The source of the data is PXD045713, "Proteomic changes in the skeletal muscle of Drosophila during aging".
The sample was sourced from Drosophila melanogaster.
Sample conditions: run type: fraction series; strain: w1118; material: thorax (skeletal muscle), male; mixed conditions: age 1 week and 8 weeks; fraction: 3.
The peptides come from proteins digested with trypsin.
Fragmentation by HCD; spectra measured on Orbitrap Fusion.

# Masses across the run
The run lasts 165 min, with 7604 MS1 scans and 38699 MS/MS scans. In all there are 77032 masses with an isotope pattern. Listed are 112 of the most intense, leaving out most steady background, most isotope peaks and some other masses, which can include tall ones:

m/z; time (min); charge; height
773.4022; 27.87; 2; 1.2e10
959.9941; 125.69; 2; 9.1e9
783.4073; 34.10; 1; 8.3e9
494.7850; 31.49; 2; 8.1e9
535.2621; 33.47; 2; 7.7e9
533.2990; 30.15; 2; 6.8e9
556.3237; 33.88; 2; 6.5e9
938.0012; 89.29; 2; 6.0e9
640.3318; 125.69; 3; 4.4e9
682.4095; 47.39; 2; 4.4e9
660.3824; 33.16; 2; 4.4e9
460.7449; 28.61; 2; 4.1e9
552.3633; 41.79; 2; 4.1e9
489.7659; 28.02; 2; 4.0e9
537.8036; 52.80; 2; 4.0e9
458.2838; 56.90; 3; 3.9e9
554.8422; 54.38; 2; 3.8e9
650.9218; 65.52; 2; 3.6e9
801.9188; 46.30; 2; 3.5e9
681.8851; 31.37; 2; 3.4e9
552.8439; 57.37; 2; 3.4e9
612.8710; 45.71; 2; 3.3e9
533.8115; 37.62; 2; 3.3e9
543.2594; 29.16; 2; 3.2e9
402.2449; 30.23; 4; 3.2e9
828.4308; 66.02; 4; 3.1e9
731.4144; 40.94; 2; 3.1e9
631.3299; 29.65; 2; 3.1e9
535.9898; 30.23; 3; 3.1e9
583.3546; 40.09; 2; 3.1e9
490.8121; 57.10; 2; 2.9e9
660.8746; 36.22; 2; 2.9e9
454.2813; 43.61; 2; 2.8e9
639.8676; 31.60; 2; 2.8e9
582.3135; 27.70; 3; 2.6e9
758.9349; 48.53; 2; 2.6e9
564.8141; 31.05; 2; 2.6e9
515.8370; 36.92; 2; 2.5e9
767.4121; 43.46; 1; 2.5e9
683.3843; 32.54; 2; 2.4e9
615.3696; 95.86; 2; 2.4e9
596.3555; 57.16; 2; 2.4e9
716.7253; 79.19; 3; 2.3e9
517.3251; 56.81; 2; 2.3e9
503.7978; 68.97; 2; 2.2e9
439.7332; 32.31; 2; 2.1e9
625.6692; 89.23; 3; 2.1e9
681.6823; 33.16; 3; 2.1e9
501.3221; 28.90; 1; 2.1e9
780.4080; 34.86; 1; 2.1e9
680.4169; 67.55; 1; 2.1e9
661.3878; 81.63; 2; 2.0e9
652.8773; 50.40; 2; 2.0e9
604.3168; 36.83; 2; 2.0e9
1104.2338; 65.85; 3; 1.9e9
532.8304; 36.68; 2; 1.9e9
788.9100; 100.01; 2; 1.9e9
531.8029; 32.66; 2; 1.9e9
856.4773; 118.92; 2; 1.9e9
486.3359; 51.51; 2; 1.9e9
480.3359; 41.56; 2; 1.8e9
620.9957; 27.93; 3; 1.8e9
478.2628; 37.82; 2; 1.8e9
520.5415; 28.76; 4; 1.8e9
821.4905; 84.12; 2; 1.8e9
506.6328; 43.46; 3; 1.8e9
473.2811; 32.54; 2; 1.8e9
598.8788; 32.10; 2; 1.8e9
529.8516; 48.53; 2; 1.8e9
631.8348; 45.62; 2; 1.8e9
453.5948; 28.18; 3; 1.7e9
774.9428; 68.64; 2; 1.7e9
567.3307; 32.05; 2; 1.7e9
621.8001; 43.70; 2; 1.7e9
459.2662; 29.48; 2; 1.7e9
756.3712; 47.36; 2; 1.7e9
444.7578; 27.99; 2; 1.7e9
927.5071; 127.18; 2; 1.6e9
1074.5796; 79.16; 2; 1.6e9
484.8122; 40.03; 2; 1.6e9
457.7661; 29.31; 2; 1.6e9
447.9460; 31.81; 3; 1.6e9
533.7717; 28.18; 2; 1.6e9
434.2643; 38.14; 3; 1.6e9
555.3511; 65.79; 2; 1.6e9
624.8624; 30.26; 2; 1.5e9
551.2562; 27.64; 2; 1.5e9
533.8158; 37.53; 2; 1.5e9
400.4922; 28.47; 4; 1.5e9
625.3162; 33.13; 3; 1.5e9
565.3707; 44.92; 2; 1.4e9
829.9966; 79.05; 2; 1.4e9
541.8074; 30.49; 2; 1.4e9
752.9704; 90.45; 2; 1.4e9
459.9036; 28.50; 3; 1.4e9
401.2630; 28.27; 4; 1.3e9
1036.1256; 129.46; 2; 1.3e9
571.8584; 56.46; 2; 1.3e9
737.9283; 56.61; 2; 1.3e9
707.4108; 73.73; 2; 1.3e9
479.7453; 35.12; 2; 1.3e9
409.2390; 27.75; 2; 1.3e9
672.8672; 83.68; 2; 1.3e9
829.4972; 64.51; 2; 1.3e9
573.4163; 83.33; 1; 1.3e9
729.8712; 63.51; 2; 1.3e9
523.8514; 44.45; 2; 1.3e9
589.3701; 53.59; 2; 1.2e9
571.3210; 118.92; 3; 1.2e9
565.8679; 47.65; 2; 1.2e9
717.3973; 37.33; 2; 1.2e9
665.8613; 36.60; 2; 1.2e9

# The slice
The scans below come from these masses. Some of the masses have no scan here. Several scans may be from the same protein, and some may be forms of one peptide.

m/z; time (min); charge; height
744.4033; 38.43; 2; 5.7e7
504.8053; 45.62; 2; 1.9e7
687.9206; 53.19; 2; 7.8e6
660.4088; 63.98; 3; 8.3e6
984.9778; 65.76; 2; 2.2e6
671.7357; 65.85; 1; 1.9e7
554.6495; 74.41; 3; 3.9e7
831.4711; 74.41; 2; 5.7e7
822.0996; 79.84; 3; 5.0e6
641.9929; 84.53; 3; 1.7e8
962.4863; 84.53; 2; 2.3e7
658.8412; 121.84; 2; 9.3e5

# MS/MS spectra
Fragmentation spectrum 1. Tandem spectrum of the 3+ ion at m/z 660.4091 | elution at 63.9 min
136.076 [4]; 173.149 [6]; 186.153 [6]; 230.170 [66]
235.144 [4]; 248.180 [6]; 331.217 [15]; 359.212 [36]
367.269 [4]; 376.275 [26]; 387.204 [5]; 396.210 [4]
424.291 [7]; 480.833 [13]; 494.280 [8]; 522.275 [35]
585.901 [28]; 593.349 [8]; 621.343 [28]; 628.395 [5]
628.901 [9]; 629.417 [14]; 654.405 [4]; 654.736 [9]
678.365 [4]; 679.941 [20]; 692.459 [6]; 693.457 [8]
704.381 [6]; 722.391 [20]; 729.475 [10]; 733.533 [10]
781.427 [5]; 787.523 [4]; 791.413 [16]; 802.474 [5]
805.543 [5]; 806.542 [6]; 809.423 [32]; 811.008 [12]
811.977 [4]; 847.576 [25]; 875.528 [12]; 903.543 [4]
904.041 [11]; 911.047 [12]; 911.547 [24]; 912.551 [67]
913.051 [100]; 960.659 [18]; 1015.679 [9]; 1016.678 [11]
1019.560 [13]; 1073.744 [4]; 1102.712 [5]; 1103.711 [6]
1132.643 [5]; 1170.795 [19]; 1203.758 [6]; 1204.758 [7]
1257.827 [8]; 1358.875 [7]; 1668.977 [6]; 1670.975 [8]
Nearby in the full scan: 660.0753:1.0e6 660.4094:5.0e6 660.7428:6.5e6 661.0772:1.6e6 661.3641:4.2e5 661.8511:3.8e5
Fragment annotation:
376.275,y(1) +K[+229.1629]
733.533,y(2) +K[+229.1629]
367.269,y(2)++
847.576,y(3) +N
424.291,y(3)++
960.659,y(4) +I
480.833,y(4)++
1073.744,y(5) +I
1170.795,y(6) +P
585.901,y(6)++
1257.827,y(7) +S
629.417,y(7)++
1358.875,y(8) +T
679.941,y(8)++
729.475,y(9)++ +V
811.008,y(10)++ +Y
359.212,b(1) +[+229.1629]-E
522.275,b(2) +Y
621.343,b(3) +V
722.391,b(4) +T
809.423,b(5) +S
1019.560,b(7) +PI
1132.643,b(8) +I
802.474,b(10)++ +NK[+229.1629]
704.381,b(4)-H2O
791.413,b(5)-H2O
331.217,a(1)
494.280,a(2)
593.349,a(3)
781.427,a(5)
654.405,parent-H2O+++
654.736,parent-NH3+++
136.076,Y immonium
230.170,tag ion
Match: [+229.1629]-EYVTSPIINK[+229.1629]K[+229.1629] (confidence 99%)
Source protein: ATP synthase subunit O, mitochondrial (ATPsynO, Q24439)

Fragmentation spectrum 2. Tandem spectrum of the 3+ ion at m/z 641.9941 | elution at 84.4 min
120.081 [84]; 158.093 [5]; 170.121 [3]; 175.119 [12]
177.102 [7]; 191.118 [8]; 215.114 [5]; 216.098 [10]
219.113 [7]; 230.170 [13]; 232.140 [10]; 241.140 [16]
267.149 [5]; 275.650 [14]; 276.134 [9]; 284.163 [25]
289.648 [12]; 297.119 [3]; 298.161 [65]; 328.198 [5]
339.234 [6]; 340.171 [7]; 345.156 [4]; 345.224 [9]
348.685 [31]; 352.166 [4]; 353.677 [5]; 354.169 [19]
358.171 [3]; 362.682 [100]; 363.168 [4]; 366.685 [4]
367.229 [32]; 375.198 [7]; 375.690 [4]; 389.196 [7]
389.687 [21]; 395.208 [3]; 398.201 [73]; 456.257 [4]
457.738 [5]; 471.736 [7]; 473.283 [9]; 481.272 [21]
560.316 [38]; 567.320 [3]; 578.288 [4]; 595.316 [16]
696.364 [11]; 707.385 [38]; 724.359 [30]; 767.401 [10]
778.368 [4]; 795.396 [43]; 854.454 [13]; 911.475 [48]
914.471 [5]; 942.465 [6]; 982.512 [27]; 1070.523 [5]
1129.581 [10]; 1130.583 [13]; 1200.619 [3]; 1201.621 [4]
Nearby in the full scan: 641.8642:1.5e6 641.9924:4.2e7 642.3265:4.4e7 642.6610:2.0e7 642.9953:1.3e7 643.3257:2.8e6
Fragment annotation:
175.119,y(1) +R
232.140,y(2) +G
345.224,y(3) +I
473.283,y(4) +Q
560.316,y(5) +S
707.385,y(6) +F
854.454,y(7) +F
911.475,y(8) +G
982.512,y(9) +A
1129.581,y(10) +F
1200.619,y(11) +A
367.229,b(1) +[+229.1629]-H
481.272,b(2) +N
241.140,b(2)++
595.316,b(3) +N
298.161,b(3)++
724.359,b(4) +E
362.682,b(4)++
795.396,b(5) +A
398.201,b(5)++
942.465,b(6) +F
471.736,b(6)++
1070.523,b(8) +AG
158.093,y(1)-NH3
215.114,y(2)-NH3
328.198,y(3)-NH3
456.257,y(4)-NH3
578.288,b(3)-NH3
289.648,b(3)-NH3++
353.677,b(4)-H2O++
354.169,b(4)-NH3++
778.368,b(5)-NH3
389.196,b(5)-H2O++
389.687,b(5)-NH3++
339.234,a(1)
567.320,a(3)
696.364,a(4)
767.401,a(5)
914.471,a(6)
191.118,int AF-CO
216.098,int SQ
219.113,int AF
276.134,int FAG
345.156,int FSQ-H2O
352.166,int GFF
363.168,int FSQ
120.081,F immonium
230.170,tag ion
1130.583,y(10) iso1
1201.621,y(11) iso1
Match: [+229.1629]-HNNEAFAGFFSQIGR (confidence 99%)
Source protein: Protein NipSnap (Nipsnap, Q9VXK0)

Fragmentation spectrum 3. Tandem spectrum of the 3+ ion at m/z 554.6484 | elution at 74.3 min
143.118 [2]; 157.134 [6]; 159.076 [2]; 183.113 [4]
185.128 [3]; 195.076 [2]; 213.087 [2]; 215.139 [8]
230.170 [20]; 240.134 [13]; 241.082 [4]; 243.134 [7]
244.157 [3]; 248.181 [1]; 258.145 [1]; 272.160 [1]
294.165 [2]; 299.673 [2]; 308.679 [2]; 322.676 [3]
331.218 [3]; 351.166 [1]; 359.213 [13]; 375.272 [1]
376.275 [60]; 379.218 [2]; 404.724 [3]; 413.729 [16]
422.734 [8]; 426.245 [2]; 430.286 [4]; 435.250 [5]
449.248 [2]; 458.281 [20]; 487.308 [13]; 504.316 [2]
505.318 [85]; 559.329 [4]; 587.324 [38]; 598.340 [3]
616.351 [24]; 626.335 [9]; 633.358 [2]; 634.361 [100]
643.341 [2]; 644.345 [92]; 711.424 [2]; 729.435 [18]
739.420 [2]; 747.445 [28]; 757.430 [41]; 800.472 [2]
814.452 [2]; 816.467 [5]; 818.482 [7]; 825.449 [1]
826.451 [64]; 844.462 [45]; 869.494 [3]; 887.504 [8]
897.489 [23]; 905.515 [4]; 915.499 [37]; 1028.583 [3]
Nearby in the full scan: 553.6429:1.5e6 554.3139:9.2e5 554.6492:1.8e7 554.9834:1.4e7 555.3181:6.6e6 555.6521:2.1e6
Fragment annotation:
376.275,y(1) +K[+229.1629]
505.318,y(2) +E
634.361,y(3) +E
747.445,y(4) +L
818.482,y(5) +A
905.515,y(6) +S
435.250,y(10)+++
359.213,b(1) +[+229.1629]-E
458.281,b(2) +V
587.324,b(3) +E
644.345,b(4) +G
757.430,b(5) +L
844.462,b(6) +S
915.499,b(7) +A
1028.583,b(8) +L
487.308,y(2)-H2O
244.157,y(2)-H2O++
616.351,y(3)-H2O
308.679,y(3)-H2O++
729.435,y(4)-H2O
800.472,y(5)-H2O
887.504,y(6)-H2O
626.335,b(4)-H2O
739.420,b(5)-H2O
826.451,b(6)-H2O
897.489,b(7)-H2O
331.218,a(1)
430.286,a(2)
559.329,a(3)
816.467,a(6)
157.134,int AL-CO
159.076,int SA
185.128,int AL
215.139,int LE-CO
240.134,int GLS-H2O
243.134,int LE
258.145,int GLS
272.160,int LSA
230.170,tag ion
Match: [+229.1629]-EVEGLSALEEK[+229.1629] (confidence 99%)
Source protein: Serine protease inhibitor 42Dd (Spn42Dd, Q7YTY6)

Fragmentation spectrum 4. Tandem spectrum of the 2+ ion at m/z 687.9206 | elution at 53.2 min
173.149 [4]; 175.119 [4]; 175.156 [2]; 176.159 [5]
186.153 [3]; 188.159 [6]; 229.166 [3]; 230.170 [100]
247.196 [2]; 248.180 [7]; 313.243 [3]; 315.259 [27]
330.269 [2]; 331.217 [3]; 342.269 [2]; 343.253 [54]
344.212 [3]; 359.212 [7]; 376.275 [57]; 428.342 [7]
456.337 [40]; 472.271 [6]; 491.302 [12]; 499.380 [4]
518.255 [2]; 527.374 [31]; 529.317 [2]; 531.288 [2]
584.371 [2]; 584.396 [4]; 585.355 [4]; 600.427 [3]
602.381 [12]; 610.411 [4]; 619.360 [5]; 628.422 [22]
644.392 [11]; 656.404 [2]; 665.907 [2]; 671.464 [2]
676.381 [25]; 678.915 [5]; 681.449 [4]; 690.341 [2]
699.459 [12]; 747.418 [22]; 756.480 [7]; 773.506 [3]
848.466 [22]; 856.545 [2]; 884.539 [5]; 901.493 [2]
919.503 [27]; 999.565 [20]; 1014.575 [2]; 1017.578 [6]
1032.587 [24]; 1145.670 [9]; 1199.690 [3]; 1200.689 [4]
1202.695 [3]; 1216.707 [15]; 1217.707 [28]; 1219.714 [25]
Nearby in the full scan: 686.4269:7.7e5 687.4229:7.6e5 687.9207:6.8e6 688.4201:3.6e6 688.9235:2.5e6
Fragment annotation:
376.275,y(1) +K[+229.1629]
491.302,y(2) +D
619.360,y(3) +Q
676.381,y(4) +G
747.418,y(5) +A
848.466,y(6) +T
919.503,y(7) +A
1032.587,y(8) +L
343.253,b(1) +[+229.1629]-L
456.337,b(2) +L
527.374,b(3) +A
628.422,b(4) +T
699.459,b(5) +A
756.480,b(6) +G
884.539,b(7) +Q
999.565,b(8) +D
901.493,y(7)-H2O
1014.575,y(8)-H2O
610.411,b(4)-H2O
681.449,b(5)-H2O
315.259,a(1)
428.342,a(2)
499.380,a(3)
600.427,a(4)
671.464,a(5)
856.545,a(7)
678.915,parent-H2O++
230.170,tag ion
Match: [+229.1629]-LLATAGQDK[+229.1629] (confidence 99%)
Source protein: WD repeat-containing protein 44 (CG31035, Q8IMK1)

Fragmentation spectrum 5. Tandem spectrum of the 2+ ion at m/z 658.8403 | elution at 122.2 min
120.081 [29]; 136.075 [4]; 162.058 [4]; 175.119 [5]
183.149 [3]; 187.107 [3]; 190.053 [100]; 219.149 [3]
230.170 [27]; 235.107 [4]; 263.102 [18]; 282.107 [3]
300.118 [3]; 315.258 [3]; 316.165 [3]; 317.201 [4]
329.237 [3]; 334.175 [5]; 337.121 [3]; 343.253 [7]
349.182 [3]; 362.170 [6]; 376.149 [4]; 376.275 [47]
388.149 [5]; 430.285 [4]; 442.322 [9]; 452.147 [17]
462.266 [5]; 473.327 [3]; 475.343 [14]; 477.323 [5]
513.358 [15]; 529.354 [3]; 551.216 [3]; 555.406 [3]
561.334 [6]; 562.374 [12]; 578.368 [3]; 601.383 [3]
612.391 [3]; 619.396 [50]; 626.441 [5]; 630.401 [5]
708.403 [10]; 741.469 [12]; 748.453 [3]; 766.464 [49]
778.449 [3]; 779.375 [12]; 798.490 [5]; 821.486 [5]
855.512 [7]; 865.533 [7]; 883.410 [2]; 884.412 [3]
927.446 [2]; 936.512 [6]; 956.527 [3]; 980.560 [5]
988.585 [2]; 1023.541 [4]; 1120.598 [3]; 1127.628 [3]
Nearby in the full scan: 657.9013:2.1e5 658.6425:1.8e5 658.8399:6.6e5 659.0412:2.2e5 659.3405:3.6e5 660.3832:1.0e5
Fragment annotation:
376.275,y(1) +K[+229.1629]
475.343,y(2) +V
562.374,y(3) +S
619.396,y(4) +G
766.464,y(5) +F
865.533,y(6) +V
980.560,y(7) +D
1127.628,y(8) +F
190.053,b(1) +[+42.0106]-M[+15.9949]
337.121,b(2) +F
452.147,b(3) +D
551.216,b(4) +V
601.383,y(4)-H2O
748.453,y(5)-H2O
388.149,b(3)-CH4SO
162.058,a(1)
187.107,int SV
235.107,int FD-CO
263.102,int FD
362.170,int FDV
120.081,F immonium
230.170,tag ion
Match: [+42.0106]-M[+15.9949]FDVFGSVK[+229.1629] (confidence 99%)
Source protein: Innexin inx2 (Inx2, Q9V427)

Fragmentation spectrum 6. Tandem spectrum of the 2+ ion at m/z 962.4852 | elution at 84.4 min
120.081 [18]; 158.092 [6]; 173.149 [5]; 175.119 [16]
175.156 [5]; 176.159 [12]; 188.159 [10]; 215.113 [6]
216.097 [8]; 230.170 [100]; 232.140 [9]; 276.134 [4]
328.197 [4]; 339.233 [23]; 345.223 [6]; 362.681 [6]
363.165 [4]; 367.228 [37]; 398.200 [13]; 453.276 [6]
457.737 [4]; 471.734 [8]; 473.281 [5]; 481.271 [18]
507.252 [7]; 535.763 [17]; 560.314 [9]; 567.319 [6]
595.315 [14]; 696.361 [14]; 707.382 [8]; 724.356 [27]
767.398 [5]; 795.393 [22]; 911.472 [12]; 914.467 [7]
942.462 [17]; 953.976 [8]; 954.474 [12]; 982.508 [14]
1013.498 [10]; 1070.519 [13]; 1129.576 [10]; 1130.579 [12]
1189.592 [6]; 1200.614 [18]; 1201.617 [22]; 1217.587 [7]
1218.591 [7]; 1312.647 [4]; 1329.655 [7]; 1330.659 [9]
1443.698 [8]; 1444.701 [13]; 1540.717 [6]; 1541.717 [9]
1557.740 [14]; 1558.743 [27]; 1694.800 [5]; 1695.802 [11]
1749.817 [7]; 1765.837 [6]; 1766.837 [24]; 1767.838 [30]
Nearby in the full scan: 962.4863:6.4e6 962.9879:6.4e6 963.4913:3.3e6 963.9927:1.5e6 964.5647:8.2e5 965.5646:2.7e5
Same neutral mass as scan 2, at another charge and at about the same time. Recurring here: scan 2's y(3), y(4), y(5), y(6), y(8), y(9), y(10) and y(11).
Fragment annotation:
175.119,y(1) +R
232.140,y(2) +G
345.223,y(3) +I
473.281,y(4) +Q
560.314,y(5) +S
707.382,y(6) +F
911.472,y(8) +GF
982.508,y(9) +A
1129.576,y(10) +F
1200.614,y(11) +A
1329.655,y(12) +E
1443.698,y(13) +N
1557.740,y(14) +N
367.228,b(1) +[+229.1629]-H
481.271,b(2) +N
595.315,b(3) +N
724.356,b(4) +E
795.393,b(5) +A
942.462,b(6) +F
1013.498,b(7) +A
507.252,b(7)++
1070.519,b(8) +G
535.763,b(8)++
1217.587,b(9) +F
158.092,y(1)-NH3
215.113,y(2)-NH3
328.197,y(3)-NH3
1540.717,y(14)-NH3
339.233,a(1)
453.276,a(2)
567.319,a(3)
696.361,a(4)
767.398,a(5)
914.467,a(6)
1189.592,a(9)
953.976,parent-NH3++
216.097,int SQ
276.134,int FAG
363.165,int FSQ
120.081,F immonium
230.170,tag ion
954.474,parent-NH3++ iso1
1130.579,y(10) iso1
1201.617,y(11) iso1
1218.591,b(9) iso1
1330.659,y(12) iso1
1444.701,y(13) iso1
1541.717,y(14)-NH3 iso1
Match: [+229.1629]-HNNEAFAGFFSQIGR (confidence 99%)
Source protein: Protein NipSnap (Nipsnap, Q9VXK0)

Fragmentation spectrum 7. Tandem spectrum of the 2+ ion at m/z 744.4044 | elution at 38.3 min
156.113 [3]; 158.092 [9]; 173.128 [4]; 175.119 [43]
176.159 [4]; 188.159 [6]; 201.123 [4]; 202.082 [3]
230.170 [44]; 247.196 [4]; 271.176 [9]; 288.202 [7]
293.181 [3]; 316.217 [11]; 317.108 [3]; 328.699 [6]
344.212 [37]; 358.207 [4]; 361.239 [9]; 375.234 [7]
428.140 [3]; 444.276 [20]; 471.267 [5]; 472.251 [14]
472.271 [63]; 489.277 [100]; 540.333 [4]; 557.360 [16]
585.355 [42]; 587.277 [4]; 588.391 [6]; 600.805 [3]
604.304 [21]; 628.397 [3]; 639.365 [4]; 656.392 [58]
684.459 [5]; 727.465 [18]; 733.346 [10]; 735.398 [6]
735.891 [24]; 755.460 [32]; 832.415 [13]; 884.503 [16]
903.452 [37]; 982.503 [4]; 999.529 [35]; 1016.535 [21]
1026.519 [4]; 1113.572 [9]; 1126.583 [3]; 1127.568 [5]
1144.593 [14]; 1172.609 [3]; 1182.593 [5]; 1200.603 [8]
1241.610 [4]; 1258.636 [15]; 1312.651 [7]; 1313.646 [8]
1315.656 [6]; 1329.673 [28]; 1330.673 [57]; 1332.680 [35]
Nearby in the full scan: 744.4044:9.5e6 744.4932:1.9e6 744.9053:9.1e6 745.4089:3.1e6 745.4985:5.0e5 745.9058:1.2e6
Fragment annotation:
175.119,y(1) +R
288.202,y(2) +L
375.234,y(3) +S
489.277,y(4) +N
604.304,y(5) +D
733.346,y(6) +E
832.415,y(7) +V
903.452,y(8) +A
1016.535,y(9) +I
1144.593,y(10) +Q
344.212,b(1) +[+229.1629]-N
472.271,b(2) +Q
585.355,b(3) +I
656.392,b(4) +A
755.460,b(5) +V
884.503,b(6) +E
999.529,b(7) +D
1113.572,b(8) +N
1200.603,b(9) +S
158.092,y(1)-NH3
271.176,y(2)-NH3
358.207,y(3)-NH3
471.267,y(4)-H2O
472.251,y(4)-NH3
587.277,y(5)-NH3
1126.583,y(10)-H2O
1127.568,y(10)-NH3
639.365,b(4)-NH3
982.503,b(7)-NH3
1182.593,b(9)-H2O
316.217,a(1)
444.276,a(2)
557.360,a(3)
628.397,a(4)
727.465,a(5)
1172.609,a(9)
735.398,parent-H2O++
735.891,parent-NH3++
173.128,int SL-CO
201.123,int SL
202.082,int NS
317.108,int DNS
230.170,tag ion
Match: [+229.1629]-NQIAVEDNSLR (confidence 99%)
Source protein: von Willebrand factor A domain-containing protein 8 (c12.2, M9PHH0)

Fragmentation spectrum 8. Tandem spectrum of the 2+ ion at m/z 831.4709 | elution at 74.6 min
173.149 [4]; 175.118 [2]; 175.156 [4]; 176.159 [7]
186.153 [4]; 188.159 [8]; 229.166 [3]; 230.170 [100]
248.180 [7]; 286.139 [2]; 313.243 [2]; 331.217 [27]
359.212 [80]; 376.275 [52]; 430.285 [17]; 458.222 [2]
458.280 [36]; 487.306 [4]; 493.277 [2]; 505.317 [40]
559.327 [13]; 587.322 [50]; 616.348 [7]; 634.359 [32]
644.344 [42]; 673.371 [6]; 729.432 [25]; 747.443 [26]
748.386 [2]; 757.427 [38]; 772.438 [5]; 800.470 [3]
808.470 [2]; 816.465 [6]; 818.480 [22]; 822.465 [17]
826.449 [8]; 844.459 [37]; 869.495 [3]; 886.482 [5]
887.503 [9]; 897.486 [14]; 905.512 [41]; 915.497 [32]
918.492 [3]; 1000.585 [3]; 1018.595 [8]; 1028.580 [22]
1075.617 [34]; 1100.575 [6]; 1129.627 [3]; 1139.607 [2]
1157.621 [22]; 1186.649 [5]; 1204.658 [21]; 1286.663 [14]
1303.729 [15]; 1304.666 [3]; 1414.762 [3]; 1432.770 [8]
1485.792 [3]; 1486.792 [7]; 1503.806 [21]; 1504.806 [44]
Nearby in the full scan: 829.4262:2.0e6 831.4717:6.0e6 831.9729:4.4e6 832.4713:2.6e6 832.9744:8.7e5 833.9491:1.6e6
The same neutral mass as scan 3, in a different charge state and at about the same time. The peaks in common include scan 3's b(7), b(8), y(1), y(2), y(3), y(4), y(5) and y(6).
Fragment annotation:
376.275,y(1) +K[+229.1629]
505.317,y(2) +E
634.359,y(3) +E
747.443,y(4) +L
818.480,y(5) +A
905.512,y(6) +S
1018.595,y(7) +L
1075.617,y(8) +G
1204.658,y(9) +E
1303.729,y(10) +V
359.212,b(1) +[+229.1629]-E
458.280,b(2) +V
587.322,b(3) +E
644.344,b(4) +G
757.427,b(5) +L
844.459,b(6) +S
915.497,b(7) +A
1028.580,b(8) +L
1157.621,b(9) +E
1286.663,b(10) +E
487.306,y(2)-H2O
616.348,y(3)-H2O
729.432,y(4)-H2O
800.470,y(5)-H2O
887.503,y(6)-H2O
1000.585,y(7)-H2O
1186.649,y(9)-H2O
826.449,b(6)-H2O
897.486,b(7)-H2O
1139.607,b(9)-H2O
331.217,a(1)
430.285,a(2)
559.327,a(3)
816.465,a(6)
1129.627,a(9)
822.465,parent-H2O++
286.139,int VEG
230.170,tag ion
Match: [+229.1629]-EVEGLSALEEK[+229.1629] (confidence 99%)
Source protein: Serine protease inhibitor 42Dd (Spn42Dd, Q7YTY6)

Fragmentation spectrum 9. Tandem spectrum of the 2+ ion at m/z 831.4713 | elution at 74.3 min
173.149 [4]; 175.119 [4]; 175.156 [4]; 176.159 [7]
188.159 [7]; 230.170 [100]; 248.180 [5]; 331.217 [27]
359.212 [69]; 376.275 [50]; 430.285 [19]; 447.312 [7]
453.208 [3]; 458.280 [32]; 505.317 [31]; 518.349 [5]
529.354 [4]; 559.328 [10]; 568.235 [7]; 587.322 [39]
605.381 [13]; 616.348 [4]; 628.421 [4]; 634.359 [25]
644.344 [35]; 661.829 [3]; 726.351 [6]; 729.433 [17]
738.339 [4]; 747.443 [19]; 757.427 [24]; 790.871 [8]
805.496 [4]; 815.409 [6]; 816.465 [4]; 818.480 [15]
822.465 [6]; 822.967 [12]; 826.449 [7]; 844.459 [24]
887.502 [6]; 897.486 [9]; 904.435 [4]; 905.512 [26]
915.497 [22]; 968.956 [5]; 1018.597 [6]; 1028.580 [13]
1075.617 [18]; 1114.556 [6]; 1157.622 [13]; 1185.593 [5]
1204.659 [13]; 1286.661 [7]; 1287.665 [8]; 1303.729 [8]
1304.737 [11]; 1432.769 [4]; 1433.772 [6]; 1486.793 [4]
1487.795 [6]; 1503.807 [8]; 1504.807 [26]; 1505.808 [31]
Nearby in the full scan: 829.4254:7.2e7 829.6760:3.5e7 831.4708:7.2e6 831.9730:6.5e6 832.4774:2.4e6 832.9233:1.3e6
The same precursor as scan 8 and at about the same time. Recurring here: that scan's y(3), y(4), y(5), y(6), y(7), y(8), y(9) and y(10).
Fragment annotation:
376.275,y(1) +K[+229.1629]
505.317,y(2) +E
634.359,y(3) +E
747.443,y(4) +L
818.480,y(5) +A
905.512,y(6) +S
1018.597,y(7) +L
1075.617,y(8) +G
1204.659,y(9) +E
1303.729,y(10) +V
359.212,b(1) +[+229.1629]-E
458.280,b(2) +V
587.322,b(3) +E
644.344,b(4) +G
757.427,b(5) +L
844.459,b(6) +S
915.497,b(7) +A
1028.580,b(8) +L
1157.622,b(9) +E
1286.661,b(10) +E
616.348,y(3)-H2O
729.433,y(4)-H2O
887.502,y(6)-H2O
826.449,b(6)-H2O
897.486,b(7)-H2O
331.217,a(1)
430.285,a(2)
559.328,a(3)
816.465,a(6)
822.465,parent-H2O++
230.170,tag ion
1287.665,b(10) iso1
1304.737,y(10) iso1
Match: [+229.1629]-EVEGLSALEEK[+229.1629] (confidence 99%)
Source protein: Serine protease inhibitor 42Dd (Spn42Dd, Q7YTY6)

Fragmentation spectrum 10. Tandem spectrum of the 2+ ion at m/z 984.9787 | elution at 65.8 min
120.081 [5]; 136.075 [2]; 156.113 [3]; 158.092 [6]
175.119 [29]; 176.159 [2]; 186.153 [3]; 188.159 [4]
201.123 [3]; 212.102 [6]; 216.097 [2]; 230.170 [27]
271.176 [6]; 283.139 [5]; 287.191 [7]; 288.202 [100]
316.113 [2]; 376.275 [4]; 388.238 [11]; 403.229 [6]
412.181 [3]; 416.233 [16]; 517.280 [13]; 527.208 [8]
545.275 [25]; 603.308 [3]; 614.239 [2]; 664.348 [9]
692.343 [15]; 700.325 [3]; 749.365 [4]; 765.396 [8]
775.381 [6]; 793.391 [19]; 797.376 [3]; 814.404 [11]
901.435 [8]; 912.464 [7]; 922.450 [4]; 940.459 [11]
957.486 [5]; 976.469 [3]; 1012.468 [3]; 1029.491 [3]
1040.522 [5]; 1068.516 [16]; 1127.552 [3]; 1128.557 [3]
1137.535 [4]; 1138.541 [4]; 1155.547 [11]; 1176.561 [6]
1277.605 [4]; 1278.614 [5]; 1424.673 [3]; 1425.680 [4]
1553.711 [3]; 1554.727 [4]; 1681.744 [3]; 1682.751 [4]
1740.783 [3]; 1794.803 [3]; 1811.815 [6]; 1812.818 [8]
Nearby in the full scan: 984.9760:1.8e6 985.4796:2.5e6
Fragment annotation:
175.119,y(1) +R
288.202,y(2) +I
403.229,y(3) +D
603.308,y(5) +AE
814.404,y(7) +PN
901.435,y(8) +S
1029.491,y(9) +Q
1176.561,y(10) +F
1277.605,y(11) +T
1424.673,y(12) +F
1553.711,y(13) +E
1682.751,y(14) +E
287.191,b(1) +[+229.1629]-G
416.233,b(2) +E
545.275,b(3) +E
692.343,b(4) +F
793.391,b(5) +T
940.459,b(6) +F
1068.516,b(7) +Q
1155.547,b(8) +S
1681.744,b(13)
158.092,y(1)-NH3
271.176,y(2)-NH3
700.325,y(6)-NH3
797.376,y(7)-NH3
1012.468,y(9)-NH3
775.381,b(5)-H2O
922.450,b(6)-H2O
1137.535,b(8)-H2O
388.238,a(2)
517.280,a(3)
664.348,a(4)
765.396,a(5)
912.464,a(6)
1040.522,a(7)
1127.552,a(8)
976.469,parent-NH3++
212.102,int PN
216.097,int QS
283.139,int PNA
316.113,int AED
412.181,int PNAE
527.208,int PNAED
120.081,F immonium
230.170,tag ion
1128.557,a(8) iso1
1138.541,b(8)-H2O iso1
1278.614,y(11) iso1
1425.680,y(12) iso1
1554.727,y(13) iso1
Match: [+229.1629]-GEEFTFQSPNAEDIR (confidence 99%)
Source protein: Myosin-VIIa (ck, Q9V3Z6)

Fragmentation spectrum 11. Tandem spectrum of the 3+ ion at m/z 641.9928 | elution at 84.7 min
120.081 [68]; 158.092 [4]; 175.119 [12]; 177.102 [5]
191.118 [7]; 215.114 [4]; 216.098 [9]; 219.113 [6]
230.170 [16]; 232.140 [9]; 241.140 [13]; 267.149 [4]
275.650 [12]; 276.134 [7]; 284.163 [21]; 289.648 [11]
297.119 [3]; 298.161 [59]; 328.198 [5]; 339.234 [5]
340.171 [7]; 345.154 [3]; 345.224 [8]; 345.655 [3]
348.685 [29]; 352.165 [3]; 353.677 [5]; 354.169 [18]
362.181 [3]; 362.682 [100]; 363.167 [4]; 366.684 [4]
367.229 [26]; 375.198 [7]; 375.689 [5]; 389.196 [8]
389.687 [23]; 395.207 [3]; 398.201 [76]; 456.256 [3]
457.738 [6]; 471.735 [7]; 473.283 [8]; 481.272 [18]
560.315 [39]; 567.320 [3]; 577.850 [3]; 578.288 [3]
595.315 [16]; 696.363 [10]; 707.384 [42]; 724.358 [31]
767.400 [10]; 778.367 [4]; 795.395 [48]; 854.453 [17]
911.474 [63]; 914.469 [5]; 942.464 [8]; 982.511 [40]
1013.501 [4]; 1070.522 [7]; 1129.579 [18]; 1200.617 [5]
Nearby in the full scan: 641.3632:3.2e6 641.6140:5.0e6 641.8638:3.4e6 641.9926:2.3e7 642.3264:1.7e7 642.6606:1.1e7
The same neutral mass as scan 6, at another charge and at about the same time. Shared peaks include that scan's y(3), y(4), y(5), y(6), y(8), y(9), y(10) and y(11).
Fragment annotation:
175.119,y(1) +R
232.140,y(2) +G
345.224,y(3) +I
473.283,y(4) +Q
560.315,y(5) +S
707.384,y(6) +F
854.453,y(7) +F
911.474,y(8) +G
982.511,y(9) +A
1129.579,y(10) +F
1200.617,y(11) +A
367.229,b(1) +[+229.1629]-H
481.272,b(2) +N
241.140,b(2)++
595.315,b(3) +N
298.161,b(3)++
724.358,b(4) +E
362.682,b(4)++
795.395,b(5) +A
398.201,b(5)++
942.464,b(6) +F
471.735,b(6)++
1013.501,b(7) +A
1070.522,b(8) +G
158.092,y(1)-NH3
215.114,y(2)-NH3
328.198,y(3)-NH3
456.256,y(4)-NH3
578.288,b(3)-NH3
289.648,b(3)-NH3++
353.677,b(4)-H2O++
354.169,b(4)-NH3++
778.367,b(5)-NH3
389.196,b(5)-H2O++
389.687,b(5)-NH3++
339.234,a(1)
567.320,a(3)
696.363,a(4)
767.400,a(5)
914.469,a(6)
191.118,int AF-CO
216.098,int SQ
219.113,int AF
276.134,int FAG
345.154,int FSQ-H2O
352.165,int GFF
363.167,int FSQ
120.081,F immonium
230.170,tag ion
Match: [+229.1629]-HNNEAFAGFFSQIGR (confidence 99%)
Source protein: Protein NipSnap (Nipsnap, Q9VXK0)

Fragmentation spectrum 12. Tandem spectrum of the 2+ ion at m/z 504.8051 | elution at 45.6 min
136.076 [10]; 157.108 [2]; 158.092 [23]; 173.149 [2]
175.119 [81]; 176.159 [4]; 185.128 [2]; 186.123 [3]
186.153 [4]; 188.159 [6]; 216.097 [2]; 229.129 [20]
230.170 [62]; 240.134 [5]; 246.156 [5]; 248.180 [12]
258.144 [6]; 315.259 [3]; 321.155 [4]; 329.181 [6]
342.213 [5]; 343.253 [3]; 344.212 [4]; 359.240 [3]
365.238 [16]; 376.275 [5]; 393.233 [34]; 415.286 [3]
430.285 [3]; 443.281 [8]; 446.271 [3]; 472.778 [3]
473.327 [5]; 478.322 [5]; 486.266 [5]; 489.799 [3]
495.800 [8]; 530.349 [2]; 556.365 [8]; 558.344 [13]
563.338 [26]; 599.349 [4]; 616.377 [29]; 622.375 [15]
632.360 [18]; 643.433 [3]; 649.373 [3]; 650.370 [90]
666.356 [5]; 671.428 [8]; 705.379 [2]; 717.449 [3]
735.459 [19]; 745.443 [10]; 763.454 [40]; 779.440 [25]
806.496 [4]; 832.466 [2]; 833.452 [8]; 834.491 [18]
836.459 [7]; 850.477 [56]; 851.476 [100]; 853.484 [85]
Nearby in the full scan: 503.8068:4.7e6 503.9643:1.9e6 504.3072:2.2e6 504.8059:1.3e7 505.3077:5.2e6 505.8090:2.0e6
Fragment annotation:
175.119,y(1) +R
246.156,y(2) +A
359.240,y(3) +L
446.271,y(4) +S
616.377,y(6) +IG
393.233,b(1) +[+229.1629]-Y
563.338,b(3) +IG
650.370,b(4) +S
763.454,b(5) +L
834.491,b(6) +A
157.108,y(1)-H2O
158.092,y(1)-NH3
229.129,y(2)-NH3
342.213,y(3)-NH3
486.266,y(5)-NH3
599.349,y(6)-NH3
632.360,b(4)-H2O
745.443,b(5)-H2O
365.238,a(1)
478.322,a(2)
622.375,a(4)
735.459,a(5)
806.496,a(6)
495.800,parent-H2O++
185.128,int LA
240.134,int IGS-H2O
258.144,int IGS
329.181,int GSLA
136.076,Y immonium
230.170,tag ion
Match: [+229.1629]-YIGSLAR (confidence 90%)
Source protein: Neuropeptide-like 1 (Nplp1, Q9W0W6)

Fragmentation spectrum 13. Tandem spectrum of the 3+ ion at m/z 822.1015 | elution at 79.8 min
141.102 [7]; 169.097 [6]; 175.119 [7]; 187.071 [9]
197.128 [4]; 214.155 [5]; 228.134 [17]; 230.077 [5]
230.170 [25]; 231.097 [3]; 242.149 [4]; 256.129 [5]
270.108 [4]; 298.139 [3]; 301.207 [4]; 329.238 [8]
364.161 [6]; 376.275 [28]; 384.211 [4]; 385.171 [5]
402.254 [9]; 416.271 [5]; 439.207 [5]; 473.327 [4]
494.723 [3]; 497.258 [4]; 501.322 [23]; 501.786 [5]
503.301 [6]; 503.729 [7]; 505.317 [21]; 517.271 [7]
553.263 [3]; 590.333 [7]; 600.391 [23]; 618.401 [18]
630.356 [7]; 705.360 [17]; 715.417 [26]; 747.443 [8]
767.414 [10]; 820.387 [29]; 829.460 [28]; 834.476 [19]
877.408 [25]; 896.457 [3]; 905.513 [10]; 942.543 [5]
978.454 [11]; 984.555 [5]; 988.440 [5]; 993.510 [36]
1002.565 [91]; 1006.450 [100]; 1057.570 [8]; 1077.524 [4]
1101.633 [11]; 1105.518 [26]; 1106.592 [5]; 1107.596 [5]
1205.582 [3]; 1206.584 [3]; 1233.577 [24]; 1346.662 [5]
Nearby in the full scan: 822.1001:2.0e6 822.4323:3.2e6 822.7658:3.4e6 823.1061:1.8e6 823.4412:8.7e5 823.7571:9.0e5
Fragment annotation:
175.119,y(1) +R
517.271,y(4) +NVE
630.356,y(5) +I
767.414,y(6) +H
384.211,y(6)++
896.457,y(7) +E
993.510,y(8) +P
497.258,y(8)++
1106.592,y(9) +I
301.207,b(1) +[+229.1629]-A
402.254,b(2) +T
501.322,b(3) +V
600.391,b(4) +V
715.417,b(5) +D
829.460,b(6) +N
942.543,b(7) +L
1057.570,b(8) +D
473.327,a(3)
364.161,int PEH
230.170,tag ion
1107.596,y(9) iso1
Match: [+229.1629]-ATVVDNLDATEIPEHINVER (confidence 99%)
Source protein: Myosin-VIIa (ck, Q9V3Z6)

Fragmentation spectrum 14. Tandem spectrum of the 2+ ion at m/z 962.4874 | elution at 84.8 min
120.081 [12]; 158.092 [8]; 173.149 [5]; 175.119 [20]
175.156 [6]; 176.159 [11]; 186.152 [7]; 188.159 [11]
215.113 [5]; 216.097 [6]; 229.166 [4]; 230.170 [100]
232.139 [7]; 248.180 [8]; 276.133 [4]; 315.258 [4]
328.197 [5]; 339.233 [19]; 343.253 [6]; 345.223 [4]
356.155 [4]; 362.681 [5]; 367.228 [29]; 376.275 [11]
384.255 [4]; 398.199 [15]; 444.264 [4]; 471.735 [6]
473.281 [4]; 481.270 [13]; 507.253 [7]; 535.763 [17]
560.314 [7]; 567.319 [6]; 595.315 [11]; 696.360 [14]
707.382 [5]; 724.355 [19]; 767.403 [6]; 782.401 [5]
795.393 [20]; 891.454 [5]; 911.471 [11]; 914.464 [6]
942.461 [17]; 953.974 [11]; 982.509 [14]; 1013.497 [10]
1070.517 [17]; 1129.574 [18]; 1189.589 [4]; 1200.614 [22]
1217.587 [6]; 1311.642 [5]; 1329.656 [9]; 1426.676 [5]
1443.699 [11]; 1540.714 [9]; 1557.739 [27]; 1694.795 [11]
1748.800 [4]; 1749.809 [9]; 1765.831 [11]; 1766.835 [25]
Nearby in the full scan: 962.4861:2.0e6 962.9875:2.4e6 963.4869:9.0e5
The same neutral mass as scan 2, at another charge and at about the same time. Shared peaks include scan 2's y(3), y(4), y(5), y(6), y(8), y(9), y(10) and y(11).
Fragment annotation:
175.119,y(1) +R
232.139,y(2) +G
345.223,y(3) +I
473.281,y(4) +Q
560.314,y(5) +S
707.382,y(6) +F
911.471,y(8) +GF
982.509,y(9) +A
1129.574,y(10) +F
1200.614,y(11) +A
1329.656,y(12) +E
1443.699,y(13) +N
1557.739,y(14) +N
367.228,b(1) +[+229.1629]-H
481.270,b(2) +N
595.315,b(3) +N
724.355,b(4) +E
795.393,b(5) +A
942.461,b(6) +F
1013.497,b(7) +A
507.253,b(7)++
1070.517,b(8) +G
535.763,b(8)++
1217.587,b(9) +F
158.092,y(1)-NH3
215.113,y(2)-NH3
328.197,y(3)-NH3
1311.642,y(12)-H2O
1426.676,y(13)-NH3
1540.714,y(14)-NH3
339.233,a(1)
567.319,a(3)
696.360,a(4)
767.403,a(5)
914.464,a(6)
1189.589,a(9)
953.974,parent-NH3++
216.097,int SQ
276.133,int FAG
120.081,F immonium
230.170,tag ion
Match: [+229.1629]-HNNEAFAGFFSQIGR (confidence 99%)
Source protein: Protein NipSnap (Nipsnap, Q9VXK0)

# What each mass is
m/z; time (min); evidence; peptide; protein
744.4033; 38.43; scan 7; [+229.1629]-NQIAVEDNSLR; c12.2
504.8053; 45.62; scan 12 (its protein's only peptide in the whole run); [+229.1629]-YIGSLAR; Nplp1 (rests on one peptide)
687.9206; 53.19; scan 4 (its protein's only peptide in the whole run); [+229.1629]-LLATAGQDK[+229.1629]; WD repeat-containing protein 44 (Q8IMK1) (rests on one peptide)
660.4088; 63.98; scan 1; [+229.1629]-EYVTSPIINK[+229.1629]K[+229.1629]; ATPsynO
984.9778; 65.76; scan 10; [+229.1629]-GEEFTFQSPNAEDIR; ck
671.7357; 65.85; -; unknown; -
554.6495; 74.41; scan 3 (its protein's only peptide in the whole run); [+229.1629]-EVEGLSALEEK[+229.1629]; Spn42Dd (rests on one peptide)
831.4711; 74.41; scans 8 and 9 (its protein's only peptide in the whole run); [+229.1629]-EVEGLSALEEK[+229.1629]; Spn42Dd (rests on one peptide)
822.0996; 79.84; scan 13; [+229.1629]-ATVVDNLDATEIPEHINVER; ck
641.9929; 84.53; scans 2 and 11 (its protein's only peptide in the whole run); [+229.1629]-HNNEAFAGFFSQIGR; Nipsnap (rests on one peptide)
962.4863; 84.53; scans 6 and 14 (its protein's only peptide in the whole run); [+229.1629]-HNNEAFAGFFSQIGR; Nipsnap (rests on one peptide)
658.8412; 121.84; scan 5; [+42.0106]-M[+15.9949]FDVFGSVK[+229.1629]; Inx2

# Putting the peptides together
- Scans 10 and 13: 2 peptides of Myosin-VIIa (ck, Q9V3Z6). These scans cover residues 333-352 and 1532-1546 of its 2167 residues.